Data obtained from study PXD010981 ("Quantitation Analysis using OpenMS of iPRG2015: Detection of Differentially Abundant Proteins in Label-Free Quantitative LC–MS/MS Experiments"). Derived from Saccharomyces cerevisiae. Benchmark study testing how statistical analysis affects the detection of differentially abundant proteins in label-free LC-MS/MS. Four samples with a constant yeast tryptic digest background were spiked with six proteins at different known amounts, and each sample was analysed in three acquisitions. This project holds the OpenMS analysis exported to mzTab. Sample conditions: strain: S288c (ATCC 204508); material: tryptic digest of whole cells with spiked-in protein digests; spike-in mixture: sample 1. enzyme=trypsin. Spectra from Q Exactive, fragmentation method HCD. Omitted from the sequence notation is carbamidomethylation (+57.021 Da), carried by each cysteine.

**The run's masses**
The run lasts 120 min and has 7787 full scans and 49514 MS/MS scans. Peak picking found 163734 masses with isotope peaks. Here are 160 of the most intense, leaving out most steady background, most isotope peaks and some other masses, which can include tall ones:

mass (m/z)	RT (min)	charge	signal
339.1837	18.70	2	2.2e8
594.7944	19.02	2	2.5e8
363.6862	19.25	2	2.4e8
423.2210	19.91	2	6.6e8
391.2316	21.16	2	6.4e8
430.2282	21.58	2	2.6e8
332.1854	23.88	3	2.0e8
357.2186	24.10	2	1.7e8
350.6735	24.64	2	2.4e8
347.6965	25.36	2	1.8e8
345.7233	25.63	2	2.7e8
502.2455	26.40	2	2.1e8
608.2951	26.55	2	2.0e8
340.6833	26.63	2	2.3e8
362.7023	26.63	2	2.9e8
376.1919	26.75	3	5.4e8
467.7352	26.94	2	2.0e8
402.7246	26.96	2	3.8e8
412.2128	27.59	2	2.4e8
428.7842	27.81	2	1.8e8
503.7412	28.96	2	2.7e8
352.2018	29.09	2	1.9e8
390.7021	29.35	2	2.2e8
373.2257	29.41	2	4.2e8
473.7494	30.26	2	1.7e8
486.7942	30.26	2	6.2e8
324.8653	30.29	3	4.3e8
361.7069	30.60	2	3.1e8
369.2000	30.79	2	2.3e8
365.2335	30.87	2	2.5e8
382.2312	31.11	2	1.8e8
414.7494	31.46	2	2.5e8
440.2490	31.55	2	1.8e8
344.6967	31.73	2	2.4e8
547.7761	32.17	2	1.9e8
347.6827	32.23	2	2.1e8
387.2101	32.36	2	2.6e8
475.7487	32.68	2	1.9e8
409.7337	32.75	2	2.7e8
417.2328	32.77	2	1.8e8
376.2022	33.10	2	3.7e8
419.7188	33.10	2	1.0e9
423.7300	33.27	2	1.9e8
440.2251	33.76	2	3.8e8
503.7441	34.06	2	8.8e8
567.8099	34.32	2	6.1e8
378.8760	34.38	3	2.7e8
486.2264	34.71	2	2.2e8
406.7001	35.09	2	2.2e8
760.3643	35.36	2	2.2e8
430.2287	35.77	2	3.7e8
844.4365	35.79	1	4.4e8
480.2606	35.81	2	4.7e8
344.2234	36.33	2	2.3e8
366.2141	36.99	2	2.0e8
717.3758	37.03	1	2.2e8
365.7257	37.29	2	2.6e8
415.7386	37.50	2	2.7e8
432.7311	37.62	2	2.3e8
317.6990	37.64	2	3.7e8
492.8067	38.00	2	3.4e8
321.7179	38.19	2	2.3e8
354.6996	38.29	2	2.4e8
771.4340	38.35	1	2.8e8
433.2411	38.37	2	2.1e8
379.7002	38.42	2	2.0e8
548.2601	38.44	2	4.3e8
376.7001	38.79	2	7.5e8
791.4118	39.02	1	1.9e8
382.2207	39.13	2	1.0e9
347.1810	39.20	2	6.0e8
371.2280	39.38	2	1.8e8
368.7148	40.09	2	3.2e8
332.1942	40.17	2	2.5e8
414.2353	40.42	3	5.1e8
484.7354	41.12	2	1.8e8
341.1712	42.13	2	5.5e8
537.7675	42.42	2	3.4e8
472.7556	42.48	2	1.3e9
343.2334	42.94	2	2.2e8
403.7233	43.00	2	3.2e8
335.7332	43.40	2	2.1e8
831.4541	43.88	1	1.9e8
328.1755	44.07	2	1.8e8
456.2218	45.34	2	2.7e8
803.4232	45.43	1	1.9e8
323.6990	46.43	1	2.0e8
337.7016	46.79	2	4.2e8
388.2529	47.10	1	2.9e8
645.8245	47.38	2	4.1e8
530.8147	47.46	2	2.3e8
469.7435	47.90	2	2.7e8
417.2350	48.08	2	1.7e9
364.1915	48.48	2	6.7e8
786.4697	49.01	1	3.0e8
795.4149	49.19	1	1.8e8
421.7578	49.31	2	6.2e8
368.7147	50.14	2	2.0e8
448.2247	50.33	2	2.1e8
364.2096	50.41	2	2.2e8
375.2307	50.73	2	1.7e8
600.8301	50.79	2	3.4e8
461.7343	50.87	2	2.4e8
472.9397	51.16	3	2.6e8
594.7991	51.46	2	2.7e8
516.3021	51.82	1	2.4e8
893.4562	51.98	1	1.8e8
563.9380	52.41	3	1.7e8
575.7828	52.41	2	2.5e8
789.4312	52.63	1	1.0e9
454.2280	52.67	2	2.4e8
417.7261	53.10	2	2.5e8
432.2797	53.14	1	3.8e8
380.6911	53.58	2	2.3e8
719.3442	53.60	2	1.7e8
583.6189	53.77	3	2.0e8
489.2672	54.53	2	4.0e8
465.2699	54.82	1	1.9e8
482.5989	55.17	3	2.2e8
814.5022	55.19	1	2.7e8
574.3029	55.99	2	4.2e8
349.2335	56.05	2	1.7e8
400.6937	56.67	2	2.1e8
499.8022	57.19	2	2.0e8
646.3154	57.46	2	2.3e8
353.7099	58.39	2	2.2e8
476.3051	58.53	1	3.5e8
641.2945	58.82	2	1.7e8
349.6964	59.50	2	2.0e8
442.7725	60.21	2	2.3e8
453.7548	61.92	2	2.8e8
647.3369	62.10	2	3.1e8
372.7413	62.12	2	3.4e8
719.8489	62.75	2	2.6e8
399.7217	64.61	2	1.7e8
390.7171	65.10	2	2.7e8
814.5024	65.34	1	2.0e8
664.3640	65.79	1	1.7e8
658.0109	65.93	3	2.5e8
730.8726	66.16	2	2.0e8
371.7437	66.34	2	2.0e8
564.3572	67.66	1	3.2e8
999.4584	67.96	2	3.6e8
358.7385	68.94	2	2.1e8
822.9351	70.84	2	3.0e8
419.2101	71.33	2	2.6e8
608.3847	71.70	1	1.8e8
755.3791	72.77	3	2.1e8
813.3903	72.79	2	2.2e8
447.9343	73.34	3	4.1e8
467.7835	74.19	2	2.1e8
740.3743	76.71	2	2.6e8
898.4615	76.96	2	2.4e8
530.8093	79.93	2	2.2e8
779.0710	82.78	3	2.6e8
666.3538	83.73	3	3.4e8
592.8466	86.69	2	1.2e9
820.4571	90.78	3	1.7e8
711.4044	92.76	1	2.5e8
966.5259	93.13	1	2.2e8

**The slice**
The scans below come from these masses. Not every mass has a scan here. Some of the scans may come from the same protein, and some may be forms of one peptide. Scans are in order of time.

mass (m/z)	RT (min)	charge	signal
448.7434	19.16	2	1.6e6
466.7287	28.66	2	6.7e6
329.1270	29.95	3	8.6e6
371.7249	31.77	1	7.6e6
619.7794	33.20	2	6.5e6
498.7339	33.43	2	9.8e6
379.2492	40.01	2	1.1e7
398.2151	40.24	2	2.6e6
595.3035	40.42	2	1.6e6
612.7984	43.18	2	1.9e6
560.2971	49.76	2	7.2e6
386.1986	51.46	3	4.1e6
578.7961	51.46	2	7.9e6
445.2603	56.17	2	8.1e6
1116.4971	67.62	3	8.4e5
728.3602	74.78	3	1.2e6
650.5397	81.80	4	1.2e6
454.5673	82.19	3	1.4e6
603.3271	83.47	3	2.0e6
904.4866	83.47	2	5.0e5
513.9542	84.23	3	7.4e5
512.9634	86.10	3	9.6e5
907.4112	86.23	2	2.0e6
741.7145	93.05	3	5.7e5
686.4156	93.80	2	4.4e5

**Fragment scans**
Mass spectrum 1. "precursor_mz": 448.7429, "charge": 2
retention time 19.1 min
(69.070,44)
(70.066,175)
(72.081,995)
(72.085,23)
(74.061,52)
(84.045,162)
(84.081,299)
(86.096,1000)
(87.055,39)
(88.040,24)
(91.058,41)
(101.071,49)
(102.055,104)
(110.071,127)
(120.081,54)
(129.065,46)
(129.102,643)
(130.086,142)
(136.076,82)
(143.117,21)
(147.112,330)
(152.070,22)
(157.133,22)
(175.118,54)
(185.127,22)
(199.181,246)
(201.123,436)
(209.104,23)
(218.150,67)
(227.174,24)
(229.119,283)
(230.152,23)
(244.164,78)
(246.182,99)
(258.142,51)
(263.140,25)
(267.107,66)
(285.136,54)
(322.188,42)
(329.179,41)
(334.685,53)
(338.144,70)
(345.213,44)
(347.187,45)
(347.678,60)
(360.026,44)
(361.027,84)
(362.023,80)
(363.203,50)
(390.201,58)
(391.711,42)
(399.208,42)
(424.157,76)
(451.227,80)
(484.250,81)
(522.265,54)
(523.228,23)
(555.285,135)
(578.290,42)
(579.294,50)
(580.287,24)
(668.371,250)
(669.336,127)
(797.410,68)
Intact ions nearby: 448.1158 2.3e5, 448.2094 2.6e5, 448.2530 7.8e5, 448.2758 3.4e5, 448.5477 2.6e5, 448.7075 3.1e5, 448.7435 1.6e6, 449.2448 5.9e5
Ion assignments: 147.112: y1 +K, 218.150: y2 +A, 347.187: y3 +E, 484.250: y4 +H, 555.285: y5 +A, 668.371: y6 +L, 334.685: y6(2+), 797.410: y7 +E, 399.208: y7(2+), 229.119: b2 +VE, 129.102: y1-H2O, 130.086: y1-NH3, 329.179: y3-H2O, 390.201: y7-H2O(2+), 201.123: a2, 157.133: internal LA-CO, 185.127: internal LA, 209.104: internal AH, 267.107: internal HE, 322.188: internal LAH, 338.144: internal AHE, 451.227: internal ELAH, 72.081: imm V, 84.045: imm E-H2O, 84.081: imm K-NH3, 86.096: imm L/I, 102.055: imm E, 110.071: imm H
Sequence: VELAHEAK
Est. probability: 99%
Other candidates: none found

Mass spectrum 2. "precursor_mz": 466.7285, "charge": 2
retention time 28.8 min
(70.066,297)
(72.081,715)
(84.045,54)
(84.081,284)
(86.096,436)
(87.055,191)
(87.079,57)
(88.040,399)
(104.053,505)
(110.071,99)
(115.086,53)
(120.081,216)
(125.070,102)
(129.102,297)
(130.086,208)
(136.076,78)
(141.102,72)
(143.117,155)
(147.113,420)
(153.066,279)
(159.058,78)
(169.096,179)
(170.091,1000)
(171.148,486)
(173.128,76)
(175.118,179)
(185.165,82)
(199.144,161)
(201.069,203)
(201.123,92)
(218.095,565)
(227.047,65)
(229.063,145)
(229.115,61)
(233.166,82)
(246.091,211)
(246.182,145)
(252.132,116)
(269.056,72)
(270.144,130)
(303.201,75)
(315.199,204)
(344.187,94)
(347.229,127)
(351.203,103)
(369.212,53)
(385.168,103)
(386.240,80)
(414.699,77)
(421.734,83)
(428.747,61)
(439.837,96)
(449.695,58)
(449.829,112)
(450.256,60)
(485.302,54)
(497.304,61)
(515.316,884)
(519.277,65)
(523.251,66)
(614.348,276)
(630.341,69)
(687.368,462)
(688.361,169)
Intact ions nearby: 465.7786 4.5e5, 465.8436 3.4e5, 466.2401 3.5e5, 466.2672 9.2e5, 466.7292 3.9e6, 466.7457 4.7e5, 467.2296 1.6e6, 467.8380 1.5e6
Ion assignments: 147.113: y1 +K, 246.182: y2 +V, 347.229: y3 +T, 515.316: y5 +PA, 630.341: y6 +D, 687.368: y7 +G, 344.187: y7(2+), 246.091: b2 +NM, 129.102: y1-H2O, 130.086: y1-NH3, 201.123: y4-NH3(2+), 497.304: y5-H2O, 229.063: b2-NH3, 87.055: a1, 218.095: a2, 141.102: internal PA-CO, 169.096: internal PA, 252.132: internal PAT-H2O, 270.144: internal PAT, 369.212: internal PATV, 70.066: imm P, 72.081: imm V, 84.081: imm K-NH3, 88.040: imm D, 104.053: imm M
Sequence: NMGDPATVK
Est. probability: 99%
Other candidates: none found

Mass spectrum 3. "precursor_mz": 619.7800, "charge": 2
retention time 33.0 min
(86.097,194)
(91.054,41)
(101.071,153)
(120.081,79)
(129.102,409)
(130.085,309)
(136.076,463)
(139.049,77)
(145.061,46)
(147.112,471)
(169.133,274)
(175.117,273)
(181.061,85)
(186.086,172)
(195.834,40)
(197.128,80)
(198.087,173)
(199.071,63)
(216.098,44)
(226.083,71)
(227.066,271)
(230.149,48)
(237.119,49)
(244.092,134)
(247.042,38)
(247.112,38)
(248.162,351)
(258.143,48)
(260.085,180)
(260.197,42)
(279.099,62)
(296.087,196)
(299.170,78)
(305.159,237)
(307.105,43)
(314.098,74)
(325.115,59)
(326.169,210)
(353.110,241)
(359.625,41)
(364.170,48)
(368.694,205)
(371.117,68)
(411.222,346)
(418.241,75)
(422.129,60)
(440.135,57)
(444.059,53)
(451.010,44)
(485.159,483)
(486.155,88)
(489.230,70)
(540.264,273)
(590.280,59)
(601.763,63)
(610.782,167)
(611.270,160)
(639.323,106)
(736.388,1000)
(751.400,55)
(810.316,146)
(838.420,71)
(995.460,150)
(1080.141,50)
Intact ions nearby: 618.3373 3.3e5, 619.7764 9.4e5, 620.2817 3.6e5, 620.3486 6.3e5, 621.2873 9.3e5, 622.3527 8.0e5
Ion assignments: 147.112: y1 +K, 248.162: y2 +T, 411.222: y3 +Y, 540.264: y4 +E, 639.323: y5 +V, 736.388: y6 +P, 368.694: y6(2+), 995.460: y9 +SGD, 244.092: b2 +QD, 129.102: y1-H2O, 130.085: y1-NH3, 230.149: y2-H2O, 489.230: y9-H2O(2+), 226.083: b2-H2O, 227.066: b2-NH3, 314.098: b3-NH3, 371.117: b4-NH3, 485.159: b5-H2O, 486.155: b5-NH3, 810.316: b8-H2O, 101.071: a1, 216.098: a2, 610.782: parent-H2O(2+), 611.270: parent-NH3(2+), 145.061: internal SG, 169.133: internal PV-CO, 197.128: internal PV, 260.085: internal DSG, 326.169: internal PVE, 590.280: internal PVEYT, 136.076: imm Y
Sequence: QDSGDPVEYTK
Est. probability: 99%
Other candidates: none found

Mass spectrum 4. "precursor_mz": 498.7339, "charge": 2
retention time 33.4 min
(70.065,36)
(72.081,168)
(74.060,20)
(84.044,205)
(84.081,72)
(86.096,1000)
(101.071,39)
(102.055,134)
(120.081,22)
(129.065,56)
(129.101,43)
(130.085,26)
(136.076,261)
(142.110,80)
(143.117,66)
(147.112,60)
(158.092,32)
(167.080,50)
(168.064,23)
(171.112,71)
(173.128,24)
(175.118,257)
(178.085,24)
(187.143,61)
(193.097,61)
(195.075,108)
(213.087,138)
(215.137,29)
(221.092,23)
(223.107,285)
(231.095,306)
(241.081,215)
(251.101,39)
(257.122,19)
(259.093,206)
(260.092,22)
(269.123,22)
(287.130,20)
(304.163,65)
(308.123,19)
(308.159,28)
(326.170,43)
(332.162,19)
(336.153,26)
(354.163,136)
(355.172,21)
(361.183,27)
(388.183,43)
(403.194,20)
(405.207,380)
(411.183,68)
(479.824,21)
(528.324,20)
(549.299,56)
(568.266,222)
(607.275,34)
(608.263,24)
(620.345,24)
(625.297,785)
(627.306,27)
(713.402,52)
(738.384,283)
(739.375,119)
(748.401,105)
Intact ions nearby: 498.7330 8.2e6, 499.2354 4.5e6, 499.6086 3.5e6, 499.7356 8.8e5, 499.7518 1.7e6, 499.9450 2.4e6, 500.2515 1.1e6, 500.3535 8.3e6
Ion assignments: 175.118: y1 +R, 304.163: y2 +E, 405.207: y3 +T, 568.266: y4 +Y, 625.297: y5 +G, 738.384: y6 +L, 259.093: b2 +EE, 158.092: y1-NH3, 287.130: y2-NH3, 388.183: y3-NH3, 607.275: y5-H2O, 608.263: y5-NH3, 361.183: y6-NH3(2+), 241.081: b2-H2O, 354.163: b3-H2O, 411.183: b4-H2O, 102.055: a1, 231.095: a2, 143.117: internal LG-CO, 171.112: internal LG, 193.097: internal GY-CO, 221.092: internal GY, 74.060: imm T, 84.044: imm E-H2O, 86.096: imm L/I, 136.076: imm Y
Sequence: EELGYTER
Est. probability: 99%
Other candidates: none found

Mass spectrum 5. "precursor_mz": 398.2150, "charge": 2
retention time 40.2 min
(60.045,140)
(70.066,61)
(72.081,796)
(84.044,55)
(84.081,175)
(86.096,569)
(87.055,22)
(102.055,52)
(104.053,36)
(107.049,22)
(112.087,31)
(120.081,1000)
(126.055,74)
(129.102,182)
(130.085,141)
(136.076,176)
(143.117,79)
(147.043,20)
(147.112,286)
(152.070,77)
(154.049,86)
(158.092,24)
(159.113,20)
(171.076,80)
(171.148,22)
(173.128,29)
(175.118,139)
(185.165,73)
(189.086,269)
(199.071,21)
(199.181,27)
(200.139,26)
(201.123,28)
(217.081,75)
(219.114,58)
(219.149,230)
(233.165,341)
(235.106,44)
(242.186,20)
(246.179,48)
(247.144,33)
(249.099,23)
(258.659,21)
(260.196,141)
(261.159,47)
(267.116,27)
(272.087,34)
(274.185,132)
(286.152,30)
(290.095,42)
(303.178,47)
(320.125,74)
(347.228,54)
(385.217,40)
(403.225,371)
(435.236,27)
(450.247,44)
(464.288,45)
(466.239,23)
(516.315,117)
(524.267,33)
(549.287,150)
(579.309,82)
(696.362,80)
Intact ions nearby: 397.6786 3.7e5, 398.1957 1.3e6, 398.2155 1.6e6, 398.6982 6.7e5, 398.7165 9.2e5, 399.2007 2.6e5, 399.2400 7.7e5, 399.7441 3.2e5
Ion assignments: 147.112: y1 +K, 260.196: y2 +L, 347.228: y3 +S, 549.287: y5 +SD, 247.144: b2 +VF, 129.102: y1-H2O, 130.085: y1-NH3, 242.186: y2-H2O, 219.149: a2, 173.128: internal SL-CO, 201.123: internal SL, 235.106: internal FS, 60.045: imm S, 72.081: imm V, 84.081: imm K-NH3, 86.096: imm L/I, 120.081: imm F
Sequence: VFSDSLK
Est. probability: 95%
Other candidates: none found

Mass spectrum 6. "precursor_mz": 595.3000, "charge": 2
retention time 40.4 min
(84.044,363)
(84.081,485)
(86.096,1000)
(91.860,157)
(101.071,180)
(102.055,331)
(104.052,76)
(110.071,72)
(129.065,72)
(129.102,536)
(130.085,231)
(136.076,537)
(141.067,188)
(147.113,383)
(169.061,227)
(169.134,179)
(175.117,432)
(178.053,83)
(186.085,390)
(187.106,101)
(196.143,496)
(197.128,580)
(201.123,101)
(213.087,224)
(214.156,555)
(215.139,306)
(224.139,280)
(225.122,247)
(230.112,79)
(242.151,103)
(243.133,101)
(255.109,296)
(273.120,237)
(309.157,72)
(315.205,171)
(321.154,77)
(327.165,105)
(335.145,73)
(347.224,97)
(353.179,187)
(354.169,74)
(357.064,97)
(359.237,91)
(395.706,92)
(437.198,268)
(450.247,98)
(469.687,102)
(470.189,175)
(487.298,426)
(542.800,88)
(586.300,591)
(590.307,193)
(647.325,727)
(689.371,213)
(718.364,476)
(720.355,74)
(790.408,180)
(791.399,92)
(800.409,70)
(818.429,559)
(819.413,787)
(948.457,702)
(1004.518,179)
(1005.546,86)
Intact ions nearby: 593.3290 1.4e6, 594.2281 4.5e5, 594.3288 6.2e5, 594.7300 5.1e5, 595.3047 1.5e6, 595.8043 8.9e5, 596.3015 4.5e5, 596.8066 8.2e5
Ion assignments: 147.113: y1 +K, 347.224: y3 +SL, 590.307: y5 +NE, 689.371: y6 +V, 818.429: y7 +E, 1004.518: y9 +SV, 186.085: b2 +AN, 273.120: b3 +S, 129.102: y1-H2O, 130.085: y1-NH3, 800.409: y7-H2O, 450.247: y8-H2O(2+), 169.061: b2-NH3, 255.109: b3-H2O, 354.169: b4-H2O, 586.300: parent-H2O(2+), 84.044: imm E-H2O, 84.081: imm K-NH3, 86.096: imm L/I, 102.055: imm E
Sequence: ANSVEVNESLK
Est. probability: 90%
Other candidates: none found

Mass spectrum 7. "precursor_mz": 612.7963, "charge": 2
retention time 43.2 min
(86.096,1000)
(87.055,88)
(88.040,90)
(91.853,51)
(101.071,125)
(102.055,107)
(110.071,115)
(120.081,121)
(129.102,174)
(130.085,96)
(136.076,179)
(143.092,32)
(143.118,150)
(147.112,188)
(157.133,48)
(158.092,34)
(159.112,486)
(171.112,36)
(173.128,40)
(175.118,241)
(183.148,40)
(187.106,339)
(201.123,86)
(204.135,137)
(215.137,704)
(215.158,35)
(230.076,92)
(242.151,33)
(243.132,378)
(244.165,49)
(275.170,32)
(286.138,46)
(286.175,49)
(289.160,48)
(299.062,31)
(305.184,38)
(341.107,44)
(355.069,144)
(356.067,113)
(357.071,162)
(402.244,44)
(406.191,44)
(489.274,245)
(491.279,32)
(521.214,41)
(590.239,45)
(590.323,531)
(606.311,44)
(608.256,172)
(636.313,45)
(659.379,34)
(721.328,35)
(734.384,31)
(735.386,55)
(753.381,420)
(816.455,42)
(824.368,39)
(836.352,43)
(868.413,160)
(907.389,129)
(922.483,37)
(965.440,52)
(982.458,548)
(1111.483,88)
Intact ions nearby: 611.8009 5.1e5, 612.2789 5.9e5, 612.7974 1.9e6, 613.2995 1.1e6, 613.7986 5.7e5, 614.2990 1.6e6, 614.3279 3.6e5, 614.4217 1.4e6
Ion assignments: 175.118: y1 +R, 289.160: y2 +N, 402.244: y3 +L, 489.274: y4 +S, 590.323: y5 +T, 753.381: y6 +Y, 868.413: y7 +D, 982.458: y8 +N, 243.132: b2 +LE, 158.092: y1-NH3, 215.137: a2, 173.128: internal SL-CO, 201.123: internal SL, 230.076: internal ND, 86.096: imm L/I, 87.055: imm N, 88.040: imm D, 102.055: imm E, 136.076: imm Y
Sequence: LENDYTSLNR
Est. probability: 99%
Other candidates: none found

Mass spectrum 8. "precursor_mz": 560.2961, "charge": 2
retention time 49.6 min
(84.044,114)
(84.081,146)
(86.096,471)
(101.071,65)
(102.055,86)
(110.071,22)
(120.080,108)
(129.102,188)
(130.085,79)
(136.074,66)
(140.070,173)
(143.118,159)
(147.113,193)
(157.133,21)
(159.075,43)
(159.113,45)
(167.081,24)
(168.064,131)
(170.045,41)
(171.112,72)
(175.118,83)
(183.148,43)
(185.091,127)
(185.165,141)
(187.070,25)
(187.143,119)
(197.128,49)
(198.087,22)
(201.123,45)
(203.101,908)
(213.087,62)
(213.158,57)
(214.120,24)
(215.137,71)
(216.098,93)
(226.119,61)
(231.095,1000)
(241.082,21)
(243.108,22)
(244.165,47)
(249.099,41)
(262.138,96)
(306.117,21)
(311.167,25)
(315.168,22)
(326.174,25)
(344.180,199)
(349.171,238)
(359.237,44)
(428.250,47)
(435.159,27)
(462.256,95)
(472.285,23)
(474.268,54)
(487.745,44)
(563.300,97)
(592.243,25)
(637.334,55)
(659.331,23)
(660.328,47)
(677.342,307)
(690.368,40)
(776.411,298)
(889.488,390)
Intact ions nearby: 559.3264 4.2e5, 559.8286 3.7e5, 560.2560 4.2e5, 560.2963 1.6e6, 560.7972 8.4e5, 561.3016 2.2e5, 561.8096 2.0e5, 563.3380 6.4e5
Ion assignments: 147.113: y1 +K, 262.138: y2 +D, 349.171: y3 +S, 462.256: y4 +L, 563.300: y5 +T, 677.342: y6 +N, 776.411: y7 +V, 889.488: y8 +L, 231.095: b2 +TE, 344.180: b3 +L, 129.102: y1-H2O, 130.085: y1-NH3, 659.331: y6-H2O, 213.087: b2-H2O, 326.174: b3-H2O, 203.101: a2, 185.165: internal LV-CO, 187.143: internal TL-CO, 197.128: internal TL-H2O, 198.087: internal NT-H2O, 201.123: internal LS, 213.158: internal LV, 215.137: internal TL, 216.098: internal NT, 428.250: internal LVNT, 84.044: imm E-H2O, 84.081: imm K-NH3, 86.096: imm L/I, 102.055: imm E
Sequence: TELVNTLSDK
Est. probability: 99%
Other candidates: none found

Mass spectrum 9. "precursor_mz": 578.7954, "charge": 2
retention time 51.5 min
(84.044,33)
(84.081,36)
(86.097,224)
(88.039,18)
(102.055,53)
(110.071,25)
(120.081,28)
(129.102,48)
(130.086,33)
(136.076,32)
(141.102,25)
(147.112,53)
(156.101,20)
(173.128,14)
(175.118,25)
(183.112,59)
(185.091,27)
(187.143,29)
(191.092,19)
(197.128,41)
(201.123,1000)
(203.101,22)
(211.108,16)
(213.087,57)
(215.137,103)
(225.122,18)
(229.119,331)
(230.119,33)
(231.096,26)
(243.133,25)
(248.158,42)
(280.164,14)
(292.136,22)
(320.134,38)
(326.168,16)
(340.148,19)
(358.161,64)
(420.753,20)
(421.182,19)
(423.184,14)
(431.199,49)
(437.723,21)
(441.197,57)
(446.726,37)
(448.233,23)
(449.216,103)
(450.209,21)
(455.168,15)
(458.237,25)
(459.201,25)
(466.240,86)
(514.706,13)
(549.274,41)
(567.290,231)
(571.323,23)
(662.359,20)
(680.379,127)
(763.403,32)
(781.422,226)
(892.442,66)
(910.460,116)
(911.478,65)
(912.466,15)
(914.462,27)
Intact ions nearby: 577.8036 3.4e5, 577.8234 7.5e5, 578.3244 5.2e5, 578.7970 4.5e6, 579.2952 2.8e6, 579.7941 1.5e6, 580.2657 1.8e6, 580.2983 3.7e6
Ion assignments: 147.112: y1 +K, 458.237: y4 +SSH, 571.323: y5 +L, 914.462: y8 +DDL, 243.133: b2 +EI, 358.161: b3 +D, 129.102: y1-H2O, 130.086: y1-NH3, 781.422: y7-H2O, 449.216: y8-NH3(2+), 225.122: b2-H2O, 340.148: b3-H2O, 102.055: a1, 215.137: a2, 84.044: imm E-H2O, 84.081: imm K-NH3, 86.097: imm L/I, 88.039: imm D, 110.071: imm H
Sequence: EIDDLLSSHK
Est. probability: 99%
Other candidates: none found

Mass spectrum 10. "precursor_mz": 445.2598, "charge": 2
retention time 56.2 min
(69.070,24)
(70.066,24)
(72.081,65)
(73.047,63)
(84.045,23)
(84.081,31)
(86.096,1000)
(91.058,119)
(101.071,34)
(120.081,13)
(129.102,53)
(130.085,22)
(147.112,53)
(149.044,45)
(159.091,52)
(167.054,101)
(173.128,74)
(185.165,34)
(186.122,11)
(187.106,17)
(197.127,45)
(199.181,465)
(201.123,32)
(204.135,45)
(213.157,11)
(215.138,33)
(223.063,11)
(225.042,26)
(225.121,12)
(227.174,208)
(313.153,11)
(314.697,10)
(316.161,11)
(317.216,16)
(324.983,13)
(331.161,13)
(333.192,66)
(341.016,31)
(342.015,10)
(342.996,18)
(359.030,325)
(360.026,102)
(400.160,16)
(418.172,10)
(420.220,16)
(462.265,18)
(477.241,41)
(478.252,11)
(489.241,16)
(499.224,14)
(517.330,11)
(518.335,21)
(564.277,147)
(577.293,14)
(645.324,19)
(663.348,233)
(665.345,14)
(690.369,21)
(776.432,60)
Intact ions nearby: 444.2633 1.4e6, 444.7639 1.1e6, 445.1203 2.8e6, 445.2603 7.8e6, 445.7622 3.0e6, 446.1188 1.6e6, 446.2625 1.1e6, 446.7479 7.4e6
Ion assignments: 147.112: y1 +K, 333.192: y2 +W, 420.220: y3 +S, 477.241: y4 +G, 564.277: y5 +S, 663.348: y6 +V, 776.432: y7 +L, 227.174: b2 +IL, 129.102: y1-H2O, 130.085: y1-NH3, 316.161: y2-NH3, 645.324: y6-H2O, 199.181: a2, 185.165: internal LV-CO, 187.106: internal VS, 213.157: internal LV, 331.161: internal VSGS, 418.172: internal SGSW, 72.081: imm V, 84.081: imm K-NH3, 86.096: imm L/I, 159.091: imm W
Sequence: ILVSGSWK
Est. probability: 99%
Other candidates: none found

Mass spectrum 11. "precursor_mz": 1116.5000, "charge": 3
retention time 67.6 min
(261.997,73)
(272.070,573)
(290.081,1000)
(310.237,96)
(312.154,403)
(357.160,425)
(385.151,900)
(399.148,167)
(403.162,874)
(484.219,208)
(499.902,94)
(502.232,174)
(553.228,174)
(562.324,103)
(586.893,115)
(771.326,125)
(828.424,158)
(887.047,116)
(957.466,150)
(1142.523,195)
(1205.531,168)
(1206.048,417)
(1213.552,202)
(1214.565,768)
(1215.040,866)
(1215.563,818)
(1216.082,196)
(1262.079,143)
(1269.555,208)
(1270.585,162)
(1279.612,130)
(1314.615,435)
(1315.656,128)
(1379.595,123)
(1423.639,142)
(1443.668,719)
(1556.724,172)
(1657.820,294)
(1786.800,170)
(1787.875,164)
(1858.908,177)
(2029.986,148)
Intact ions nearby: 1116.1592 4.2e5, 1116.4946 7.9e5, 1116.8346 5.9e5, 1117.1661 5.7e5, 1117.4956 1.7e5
Ion assignments: 562.324: y5, 828.424: y7 +EH, 957.466: y8 +E, 1142.523: y10 +NA, 1314.615: y12 +TA, 1443.668: y13 +E, 1556.724: y14 +I, 1657.820: y15 +T, 2029.986: y19, 1214.565: y23(2+), 1379.595: y26(2+) +SDQ, 290.081: b2 +EC, 403.162: b3 +I, 502.232: b4 +V, 1205.531: y23-H2O(2+), 1206.048: y23-NH3(2+), 272.070: b2-H2O, 385.151: b3-H2O, 484.219: b4-H2O
Sequence: ECIVSSDQPGDEATAETIETANAEEHSNTLK isolated at M+1
Est. probability: 80%
Other candidates: ECIVSSDQ(deam)PGDEATAETIETANAEEHSNTLK (confidence 5%)
The extra dalton could be deamidation or an isotope peak.

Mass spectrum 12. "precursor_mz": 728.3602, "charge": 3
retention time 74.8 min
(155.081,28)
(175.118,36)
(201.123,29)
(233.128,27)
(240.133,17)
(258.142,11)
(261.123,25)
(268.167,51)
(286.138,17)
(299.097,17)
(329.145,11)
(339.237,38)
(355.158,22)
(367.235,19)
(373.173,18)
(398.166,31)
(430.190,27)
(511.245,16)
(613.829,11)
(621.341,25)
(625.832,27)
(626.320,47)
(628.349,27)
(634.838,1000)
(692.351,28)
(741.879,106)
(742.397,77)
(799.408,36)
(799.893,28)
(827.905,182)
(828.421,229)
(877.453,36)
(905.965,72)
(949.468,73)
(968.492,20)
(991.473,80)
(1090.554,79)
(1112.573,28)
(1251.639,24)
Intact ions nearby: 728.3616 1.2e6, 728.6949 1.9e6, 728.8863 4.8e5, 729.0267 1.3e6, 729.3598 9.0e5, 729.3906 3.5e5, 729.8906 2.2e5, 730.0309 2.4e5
Ion assignments: 175.118: y1 +R, 634.838: y10(2+), 692.351: y11(2+) +D, 741.879: y12(2+) +V, 799.408: y13(2+) +D, 827.905: y14(2+) +G, 877.453: y15(2+) +V, 905.965: y16(2+) +G, 949.468: y17(2+) +S, 286.138: b3 +GDL, 373.173: b4 +S, 430.190: b5 +G, 628.349: y5-NH3, 1251.639: y10-NH3, 625.832: y10-H2O(2+), 626.320: y10-NH3(2+), 355.158: b4-H2O, 511.245: b6-H2O, 258.142: a3, 201.123: internal LS, 233.128: internal PY-CO, 261.123: internal PY, 329.145: internal GVGD
Sequence: GDLSGVGDVDPYYTVSLNRR
Est. probability: 90%
Other candidates: none found

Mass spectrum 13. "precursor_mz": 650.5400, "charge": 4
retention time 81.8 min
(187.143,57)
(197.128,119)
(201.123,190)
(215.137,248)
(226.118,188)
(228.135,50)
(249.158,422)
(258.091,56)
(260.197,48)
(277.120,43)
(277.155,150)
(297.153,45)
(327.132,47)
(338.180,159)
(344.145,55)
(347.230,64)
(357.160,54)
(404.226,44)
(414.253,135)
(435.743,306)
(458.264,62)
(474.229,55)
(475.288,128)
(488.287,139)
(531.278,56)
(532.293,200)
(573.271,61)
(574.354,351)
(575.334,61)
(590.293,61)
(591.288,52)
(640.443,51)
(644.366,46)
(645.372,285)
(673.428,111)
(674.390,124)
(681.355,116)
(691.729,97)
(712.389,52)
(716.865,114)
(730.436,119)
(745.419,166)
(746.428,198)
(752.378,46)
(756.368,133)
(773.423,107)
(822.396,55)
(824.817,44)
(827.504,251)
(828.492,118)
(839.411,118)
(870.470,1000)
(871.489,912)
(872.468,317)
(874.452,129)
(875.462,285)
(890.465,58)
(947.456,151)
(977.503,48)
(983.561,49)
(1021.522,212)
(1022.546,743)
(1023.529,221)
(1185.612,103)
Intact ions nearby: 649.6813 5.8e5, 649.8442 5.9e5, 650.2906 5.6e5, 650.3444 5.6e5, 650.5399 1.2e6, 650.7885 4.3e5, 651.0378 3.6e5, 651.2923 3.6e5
Ion assignments: -
Sequence: unidentified

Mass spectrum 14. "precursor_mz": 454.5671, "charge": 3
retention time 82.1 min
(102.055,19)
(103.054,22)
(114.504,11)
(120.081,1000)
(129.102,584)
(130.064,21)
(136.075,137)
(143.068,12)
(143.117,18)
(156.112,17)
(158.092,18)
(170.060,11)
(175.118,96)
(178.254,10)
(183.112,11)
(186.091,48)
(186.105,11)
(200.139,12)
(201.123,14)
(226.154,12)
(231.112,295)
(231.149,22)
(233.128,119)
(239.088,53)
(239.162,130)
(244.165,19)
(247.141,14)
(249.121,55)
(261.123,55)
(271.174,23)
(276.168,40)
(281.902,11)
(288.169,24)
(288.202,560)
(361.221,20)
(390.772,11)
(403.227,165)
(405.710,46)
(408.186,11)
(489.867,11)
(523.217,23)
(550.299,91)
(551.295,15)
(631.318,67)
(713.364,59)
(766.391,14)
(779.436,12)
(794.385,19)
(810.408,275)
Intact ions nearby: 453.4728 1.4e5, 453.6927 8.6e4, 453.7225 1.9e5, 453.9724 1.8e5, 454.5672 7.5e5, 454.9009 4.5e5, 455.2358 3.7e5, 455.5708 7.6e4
Ion assignments: 175.118: y1 +R, 288.202: y2 +L, 403.227: y3 +D, 550.299: y4 +F, 713.364: y5 +Y, 810.408: y6 +P, 405.710: y6(2+), 158.092: y1-NH3, 271.174: y2-NH3, 631.318: b5-H2O, 794.385: b6-H2O, 102.055: a1, 249.121: a2, 226.154: internal KP, 233.128: internal PY-CO, 261.123: internal PY, 276.168: internal FK, 523.217: internal PYFD, 120.081: imm F, 136.075: imm Y
Sequence: EFFKPYFDLR
Est. probability: 99%
Other candidates: none found

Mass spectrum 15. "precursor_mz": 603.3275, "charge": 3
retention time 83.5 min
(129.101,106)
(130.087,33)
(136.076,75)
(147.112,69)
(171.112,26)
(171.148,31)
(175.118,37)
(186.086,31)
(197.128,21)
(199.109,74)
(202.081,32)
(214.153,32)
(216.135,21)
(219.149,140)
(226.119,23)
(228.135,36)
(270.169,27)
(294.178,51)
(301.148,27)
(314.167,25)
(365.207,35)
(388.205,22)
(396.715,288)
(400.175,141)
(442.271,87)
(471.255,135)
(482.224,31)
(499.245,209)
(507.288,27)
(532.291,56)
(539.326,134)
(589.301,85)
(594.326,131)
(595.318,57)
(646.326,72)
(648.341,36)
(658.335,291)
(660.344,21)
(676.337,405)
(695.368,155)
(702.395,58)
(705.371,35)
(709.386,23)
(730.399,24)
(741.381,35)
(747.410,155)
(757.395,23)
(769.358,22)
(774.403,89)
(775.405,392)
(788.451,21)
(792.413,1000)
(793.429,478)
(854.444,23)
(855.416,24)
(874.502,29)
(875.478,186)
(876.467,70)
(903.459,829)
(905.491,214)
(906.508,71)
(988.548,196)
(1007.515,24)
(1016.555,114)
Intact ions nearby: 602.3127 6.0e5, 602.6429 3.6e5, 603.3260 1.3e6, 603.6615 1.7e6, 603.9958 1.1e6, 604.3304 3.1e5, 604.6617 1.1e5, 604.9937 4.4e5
Ion assignments: 147.112: y1 +K, 294.178: y2 +F, 197.128: y3(2+) +V, 507.288: y4 +N, 594.326: y5 +S, 695.368: y6 +T, 792.413: y7 +P, 396.715: y7(2+), 905.491: y8 +I, 532.291: b4, 589.301: b5 +G, 676.337: b6 +S, 775.405: b7 +V, 388.205: b7(2+), 903.459: b8 +Q, 1016.555: b9 +I, 129.101: y1-H2O, 130.087: y1-NH3, 774.403: y7-H2O, 658.335: b6-H2O, 757.395: b7-H2O, 648.341: a6, 747.410: a7, 988.548: a9, 171.112: internal IG, 202.081: internal SN, 228.135: internal VQ, 301.148: internal SNV, 499.245: internal PTSNV
Sequence: DRFIGSVQIPTSNVFK
Est. probability: 99%
Other candidates: none found

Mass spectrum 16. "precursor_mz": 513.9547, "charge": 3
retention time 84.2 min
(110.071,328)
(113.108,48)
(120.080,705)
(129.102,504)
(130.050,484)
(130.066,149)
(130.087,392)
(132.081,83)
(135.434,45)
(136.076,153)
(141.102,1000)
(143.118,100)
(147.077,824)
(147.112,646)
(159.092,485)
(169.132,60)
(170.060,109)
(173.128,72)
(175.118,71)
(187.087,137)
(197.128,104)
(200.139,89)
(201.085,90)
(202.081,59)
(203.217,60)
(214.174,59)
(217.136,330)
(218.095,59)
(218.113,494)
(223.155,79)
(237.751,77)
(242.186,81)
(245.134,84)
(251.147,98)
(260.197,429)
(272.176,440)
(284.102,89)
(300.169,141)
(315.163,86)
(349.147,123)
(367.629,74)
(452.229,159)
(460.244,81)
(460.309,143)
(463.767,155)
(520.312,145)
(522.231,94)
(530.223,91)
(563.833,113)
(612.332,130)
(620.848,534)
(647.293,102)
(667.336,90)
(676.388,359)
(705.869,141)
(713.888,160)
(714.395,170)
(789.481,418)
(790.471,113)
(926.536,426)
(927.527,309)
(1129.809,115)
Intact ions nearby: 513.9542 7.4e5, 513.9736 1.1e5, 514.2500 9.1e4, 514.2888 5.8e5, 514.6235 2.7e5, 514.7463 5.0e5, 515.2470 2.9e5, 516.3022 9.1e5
Ion assignments: 147.112: y1 +K, 260.197: y2 +L, 460.309: y4 +SI, 676.388: y6 +SE, 789.481: y7 +L, 926.536: y8 +H, 463.767: y8(2+), 520.312: y9(2+) +L, 563.833: y10(2+) +S, 620.848: y11(2+) +N, 713.888: y12(2+) +W, 300.169: b2 +LW, 129.102: y1-H2O, 130.087: y1-NH3, 242.186: y2-H2O, 612.332: y11-NH3(2+), 272.176: a2, 202.081: internal NS, 110.071: imm H, 159.092: imm W, 714.395: y12(2+)+i
Sequence: LWNSLHLSESILK
Est. probability: 99%
Other candidates: none found

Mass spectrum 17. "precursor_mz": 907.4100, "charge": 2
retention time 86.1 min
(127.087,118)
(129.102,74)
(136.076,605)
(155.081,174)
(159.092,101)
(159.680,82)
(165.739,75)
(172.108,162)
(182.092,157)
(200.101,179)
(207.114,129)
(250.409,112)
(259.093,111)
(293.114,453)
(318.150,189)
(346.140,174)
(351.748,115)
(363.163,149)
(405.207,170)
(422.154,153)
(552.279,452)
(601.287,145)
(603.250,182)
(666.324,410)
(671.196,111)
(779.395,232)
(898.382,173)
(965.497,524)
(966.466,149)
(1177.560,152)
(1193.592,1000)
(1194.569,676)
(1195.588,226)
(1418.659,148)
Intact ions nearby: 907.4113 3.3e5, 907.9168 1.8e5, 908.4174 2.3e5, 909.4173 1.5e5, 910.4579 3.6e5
Ion assignments: 405.207: y4, 552.279: y5 +F, 666.324: y6 +N, 779.395: y7 +L, 965.497: y8 +W, 1193.592: y10 +PM, 200.101: b2 +QA, 363.163: b3 +Y, 129.102: y1-H2O, 182.092: b2-H2O, 346.140: b3-NH3, 603.250: b5-H2O, 172.108: a2, 259.093: internal EE, 293.114: internal YE, 422.154: internal YEE, 136.076: imm Y, 159.092: imm W
Sequence: QAYEEPMWLNFNGSK
Est. probability: 99%
Other candidates: none found

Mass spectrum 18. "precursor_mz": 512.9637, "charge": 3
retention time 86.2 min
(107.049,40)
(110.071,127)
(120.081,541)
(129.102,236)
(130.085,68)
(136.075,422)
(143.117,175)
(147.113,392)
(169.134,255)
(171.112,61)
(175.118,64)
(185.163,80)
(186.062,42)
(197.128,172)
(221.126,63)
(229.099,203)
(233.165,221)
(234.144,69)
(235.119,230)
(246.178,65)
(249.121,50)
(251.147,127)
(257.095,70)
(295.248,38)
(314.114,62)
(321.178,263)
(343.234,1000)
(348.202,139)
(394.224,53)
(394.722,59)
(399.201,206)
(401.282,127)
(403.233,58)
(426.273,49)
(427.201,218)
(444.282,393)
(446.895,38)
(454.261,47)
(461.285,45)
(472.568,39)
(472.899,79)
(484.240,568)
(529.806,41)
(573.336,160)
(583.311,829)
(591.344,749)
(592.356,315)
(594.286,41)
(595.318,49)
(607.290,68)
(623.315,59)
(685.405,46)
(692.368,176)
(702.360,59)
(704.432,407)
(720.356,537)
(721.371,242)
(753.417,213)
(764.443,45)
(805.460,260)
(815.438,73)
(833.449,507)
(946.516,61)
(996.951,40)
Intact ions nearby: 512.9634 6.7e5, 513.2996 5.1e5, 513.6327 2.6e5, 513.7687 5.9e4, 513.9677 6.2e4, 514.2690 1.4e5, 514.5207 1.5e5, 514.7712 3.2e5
Ion assignments: 147.113: y1 +K, 246.178: y2 +V, 343.234: y3 +P, 444.282: y4 +T, 591.344: y5 +F, 704.432: y6 +I, 348.202: b3 +LPH, 461.285: b4 +L, 720.356: b7 +SDG, 833.449: b8 +L, 129.102: y1-H2O, 130.085: y1-NH3, 426.273: y4-H2O, 573.336: y5-H2O, 702.360: b7-H2O, 815.438: b8-H2O, 692.368: a7, 143.117: internal GL-CO, 169.134: internal PV-CO, 171.112: internal GL, 197.128: internal PV, 221.126: internal FT-CO, 235.119: internal PH, 249.121: internal FT, 251.147: internal HL, 110.071: imm H, 120.081: imm F
Sequence: LPHLSDGLIFTPVK
Est. probability: 99%
Other candidates: none found

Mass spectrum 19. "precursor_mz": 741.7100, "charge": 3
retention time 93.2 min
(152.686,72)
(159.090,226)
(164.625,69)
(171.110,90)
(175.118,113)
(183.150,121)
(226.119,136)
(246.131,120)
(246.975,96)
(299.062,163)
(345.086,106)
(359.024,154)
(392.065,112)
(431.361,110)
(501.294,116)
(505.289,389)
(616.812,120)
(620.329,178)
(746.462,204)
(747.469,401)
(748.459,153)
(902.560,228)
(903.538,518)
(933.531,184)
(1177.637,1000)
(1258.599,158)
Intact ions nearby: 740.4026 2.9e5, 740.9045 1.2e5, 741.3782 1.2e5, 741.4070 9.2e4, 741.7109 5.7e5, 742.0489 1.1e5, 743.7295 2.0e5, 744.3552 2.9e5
Ion assignments: -
Sequence: unidentified

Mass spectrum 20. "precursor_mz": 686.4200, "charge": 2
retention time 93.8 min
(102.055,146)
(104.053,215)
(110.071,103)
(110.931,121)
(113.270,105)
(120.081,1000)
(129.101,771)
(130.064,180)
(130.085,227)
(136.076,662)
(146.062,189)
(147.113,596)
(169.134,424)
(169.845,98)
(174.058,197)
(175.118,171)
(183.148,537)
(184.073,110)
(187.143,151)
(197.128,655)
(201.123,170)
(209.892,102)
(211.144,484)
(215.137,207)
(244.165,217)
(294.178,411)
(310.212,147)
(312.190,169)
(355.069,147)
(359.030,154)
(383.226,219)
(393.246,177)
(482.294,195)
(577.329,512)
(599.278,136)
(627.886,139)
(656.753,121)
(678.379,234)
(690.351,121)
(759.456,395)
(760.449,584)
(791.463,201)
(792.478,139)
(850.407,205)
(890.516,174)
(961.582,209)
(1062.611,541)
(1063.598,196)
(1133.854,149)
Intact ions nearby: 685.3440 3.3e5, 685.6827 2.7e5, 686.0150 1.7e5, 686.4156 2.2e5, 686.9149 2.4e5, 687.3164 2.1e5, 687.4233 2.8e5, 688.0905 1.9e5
Ion assignments: 147.113: y1 +K, 393.246: y3 +FV, 577.329: y5 +PS, 678.379: y6 +T, 791.463: y7 +L, 1062.611: y10 +TAV, 197.128: b2 +VP, 310.212: b3 +L, 482.294: b5 +TA, 129.101: y1-H2O, 130.085: y1-NH3, 169.134: a2, 294.178: internal PLT-H2O, 312.190: internal PLT, 383.226: internal PLTA, 120.081: imm F
Sequence: VPLTAVLTPSFVK
Est. probability: 90%
Other candidates: none found

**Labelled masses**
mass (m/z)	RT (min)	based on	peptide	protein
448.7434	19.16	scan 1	VELAHEAK	ATP4
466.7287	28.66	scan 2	NMGDPATVK	NPT1
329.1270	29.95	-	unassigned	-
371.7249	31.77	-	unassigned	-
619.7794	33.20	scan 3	QDSGDPVEYTK	NPT1
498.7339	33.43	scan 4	EELGYTER	NPT1
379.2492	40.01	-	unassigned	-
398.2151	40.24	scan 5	VFSDSLK	PUS4
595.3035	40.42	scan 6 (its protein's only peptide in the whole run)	ANSVEVNESLK	ECI1 (rests on one peptide)
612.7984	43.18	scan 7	LENDYTSLNR	GYL1
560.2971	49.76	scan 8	TELVNTLSDK	YPD1
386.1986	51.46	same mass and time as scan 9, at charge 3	EIDDLLSSHK	SRP101
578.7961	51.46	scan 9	EIDDLLSSHK	SRP101
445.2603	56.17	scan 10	ILVSGSWK	NPT1
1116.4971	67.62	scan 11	ECIVSSDQPGDEATAETIETANAEEHSNTLK isolated at M+1 (uncertain)	PUS4
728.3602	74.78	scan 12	GDLSGVGDVDPYYTVSLNRR	TCB3
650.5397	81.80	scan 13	unassigned	-
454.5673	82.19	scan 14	EFFKPYFDLR	CEG1
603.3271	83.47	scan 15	DRFIGSVQIPTSNVFK	TCB3
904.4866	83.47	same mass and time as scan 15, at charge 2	DRFIGSVQIPTSNVFK	TCB3
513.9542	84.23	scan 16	LWNSLHLSESILK	SRP101
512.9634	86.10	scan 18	LPHLSDGLIFTPVK	CEG1
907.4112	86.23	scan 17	QAYEEPMWLNFNGSK	TCB3
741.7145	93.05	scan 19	unassigned	-
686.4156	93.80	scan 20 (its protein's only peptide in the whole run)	VPLTAVLTPSFVK	NAT2 (rests on one peptide)

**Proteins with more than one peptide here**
- Scans 2, 3, 4 and 10: 4 peptides of Nicotinate phosphoribosyltransferase (NPT1, P39683). These scans cover residues 119-126, 295-305, 398-406 and 410-417 of its 429 residues.
- Scans 5 and 11: 2 peptides of tRNA pseudouridine synthase 4 (PUS4, P48567). These scans cover residues 191-197 and 367-397 of its 403 residues.
- Scans 9 and 16: 2 peptides of Signal recognition particle receptor subunit alpha homolog (SRP101, P32916). These scans cover residues 112-124 and 265-274 of its 621 residues.
- Scans 12, 15 and 17: 3 peptides of Tricalbin-3 (TCB3, Q03640). These scans cover residues 811-830, 874-889 and 1096-1110 of its 1545 residues.
- Scans 14 and 18: 2 peptides of mRNA-capping enzyme subunit alpha (CEG1, Q01159). These scans cover residues 176-185 and 220-233 of its 459 residues.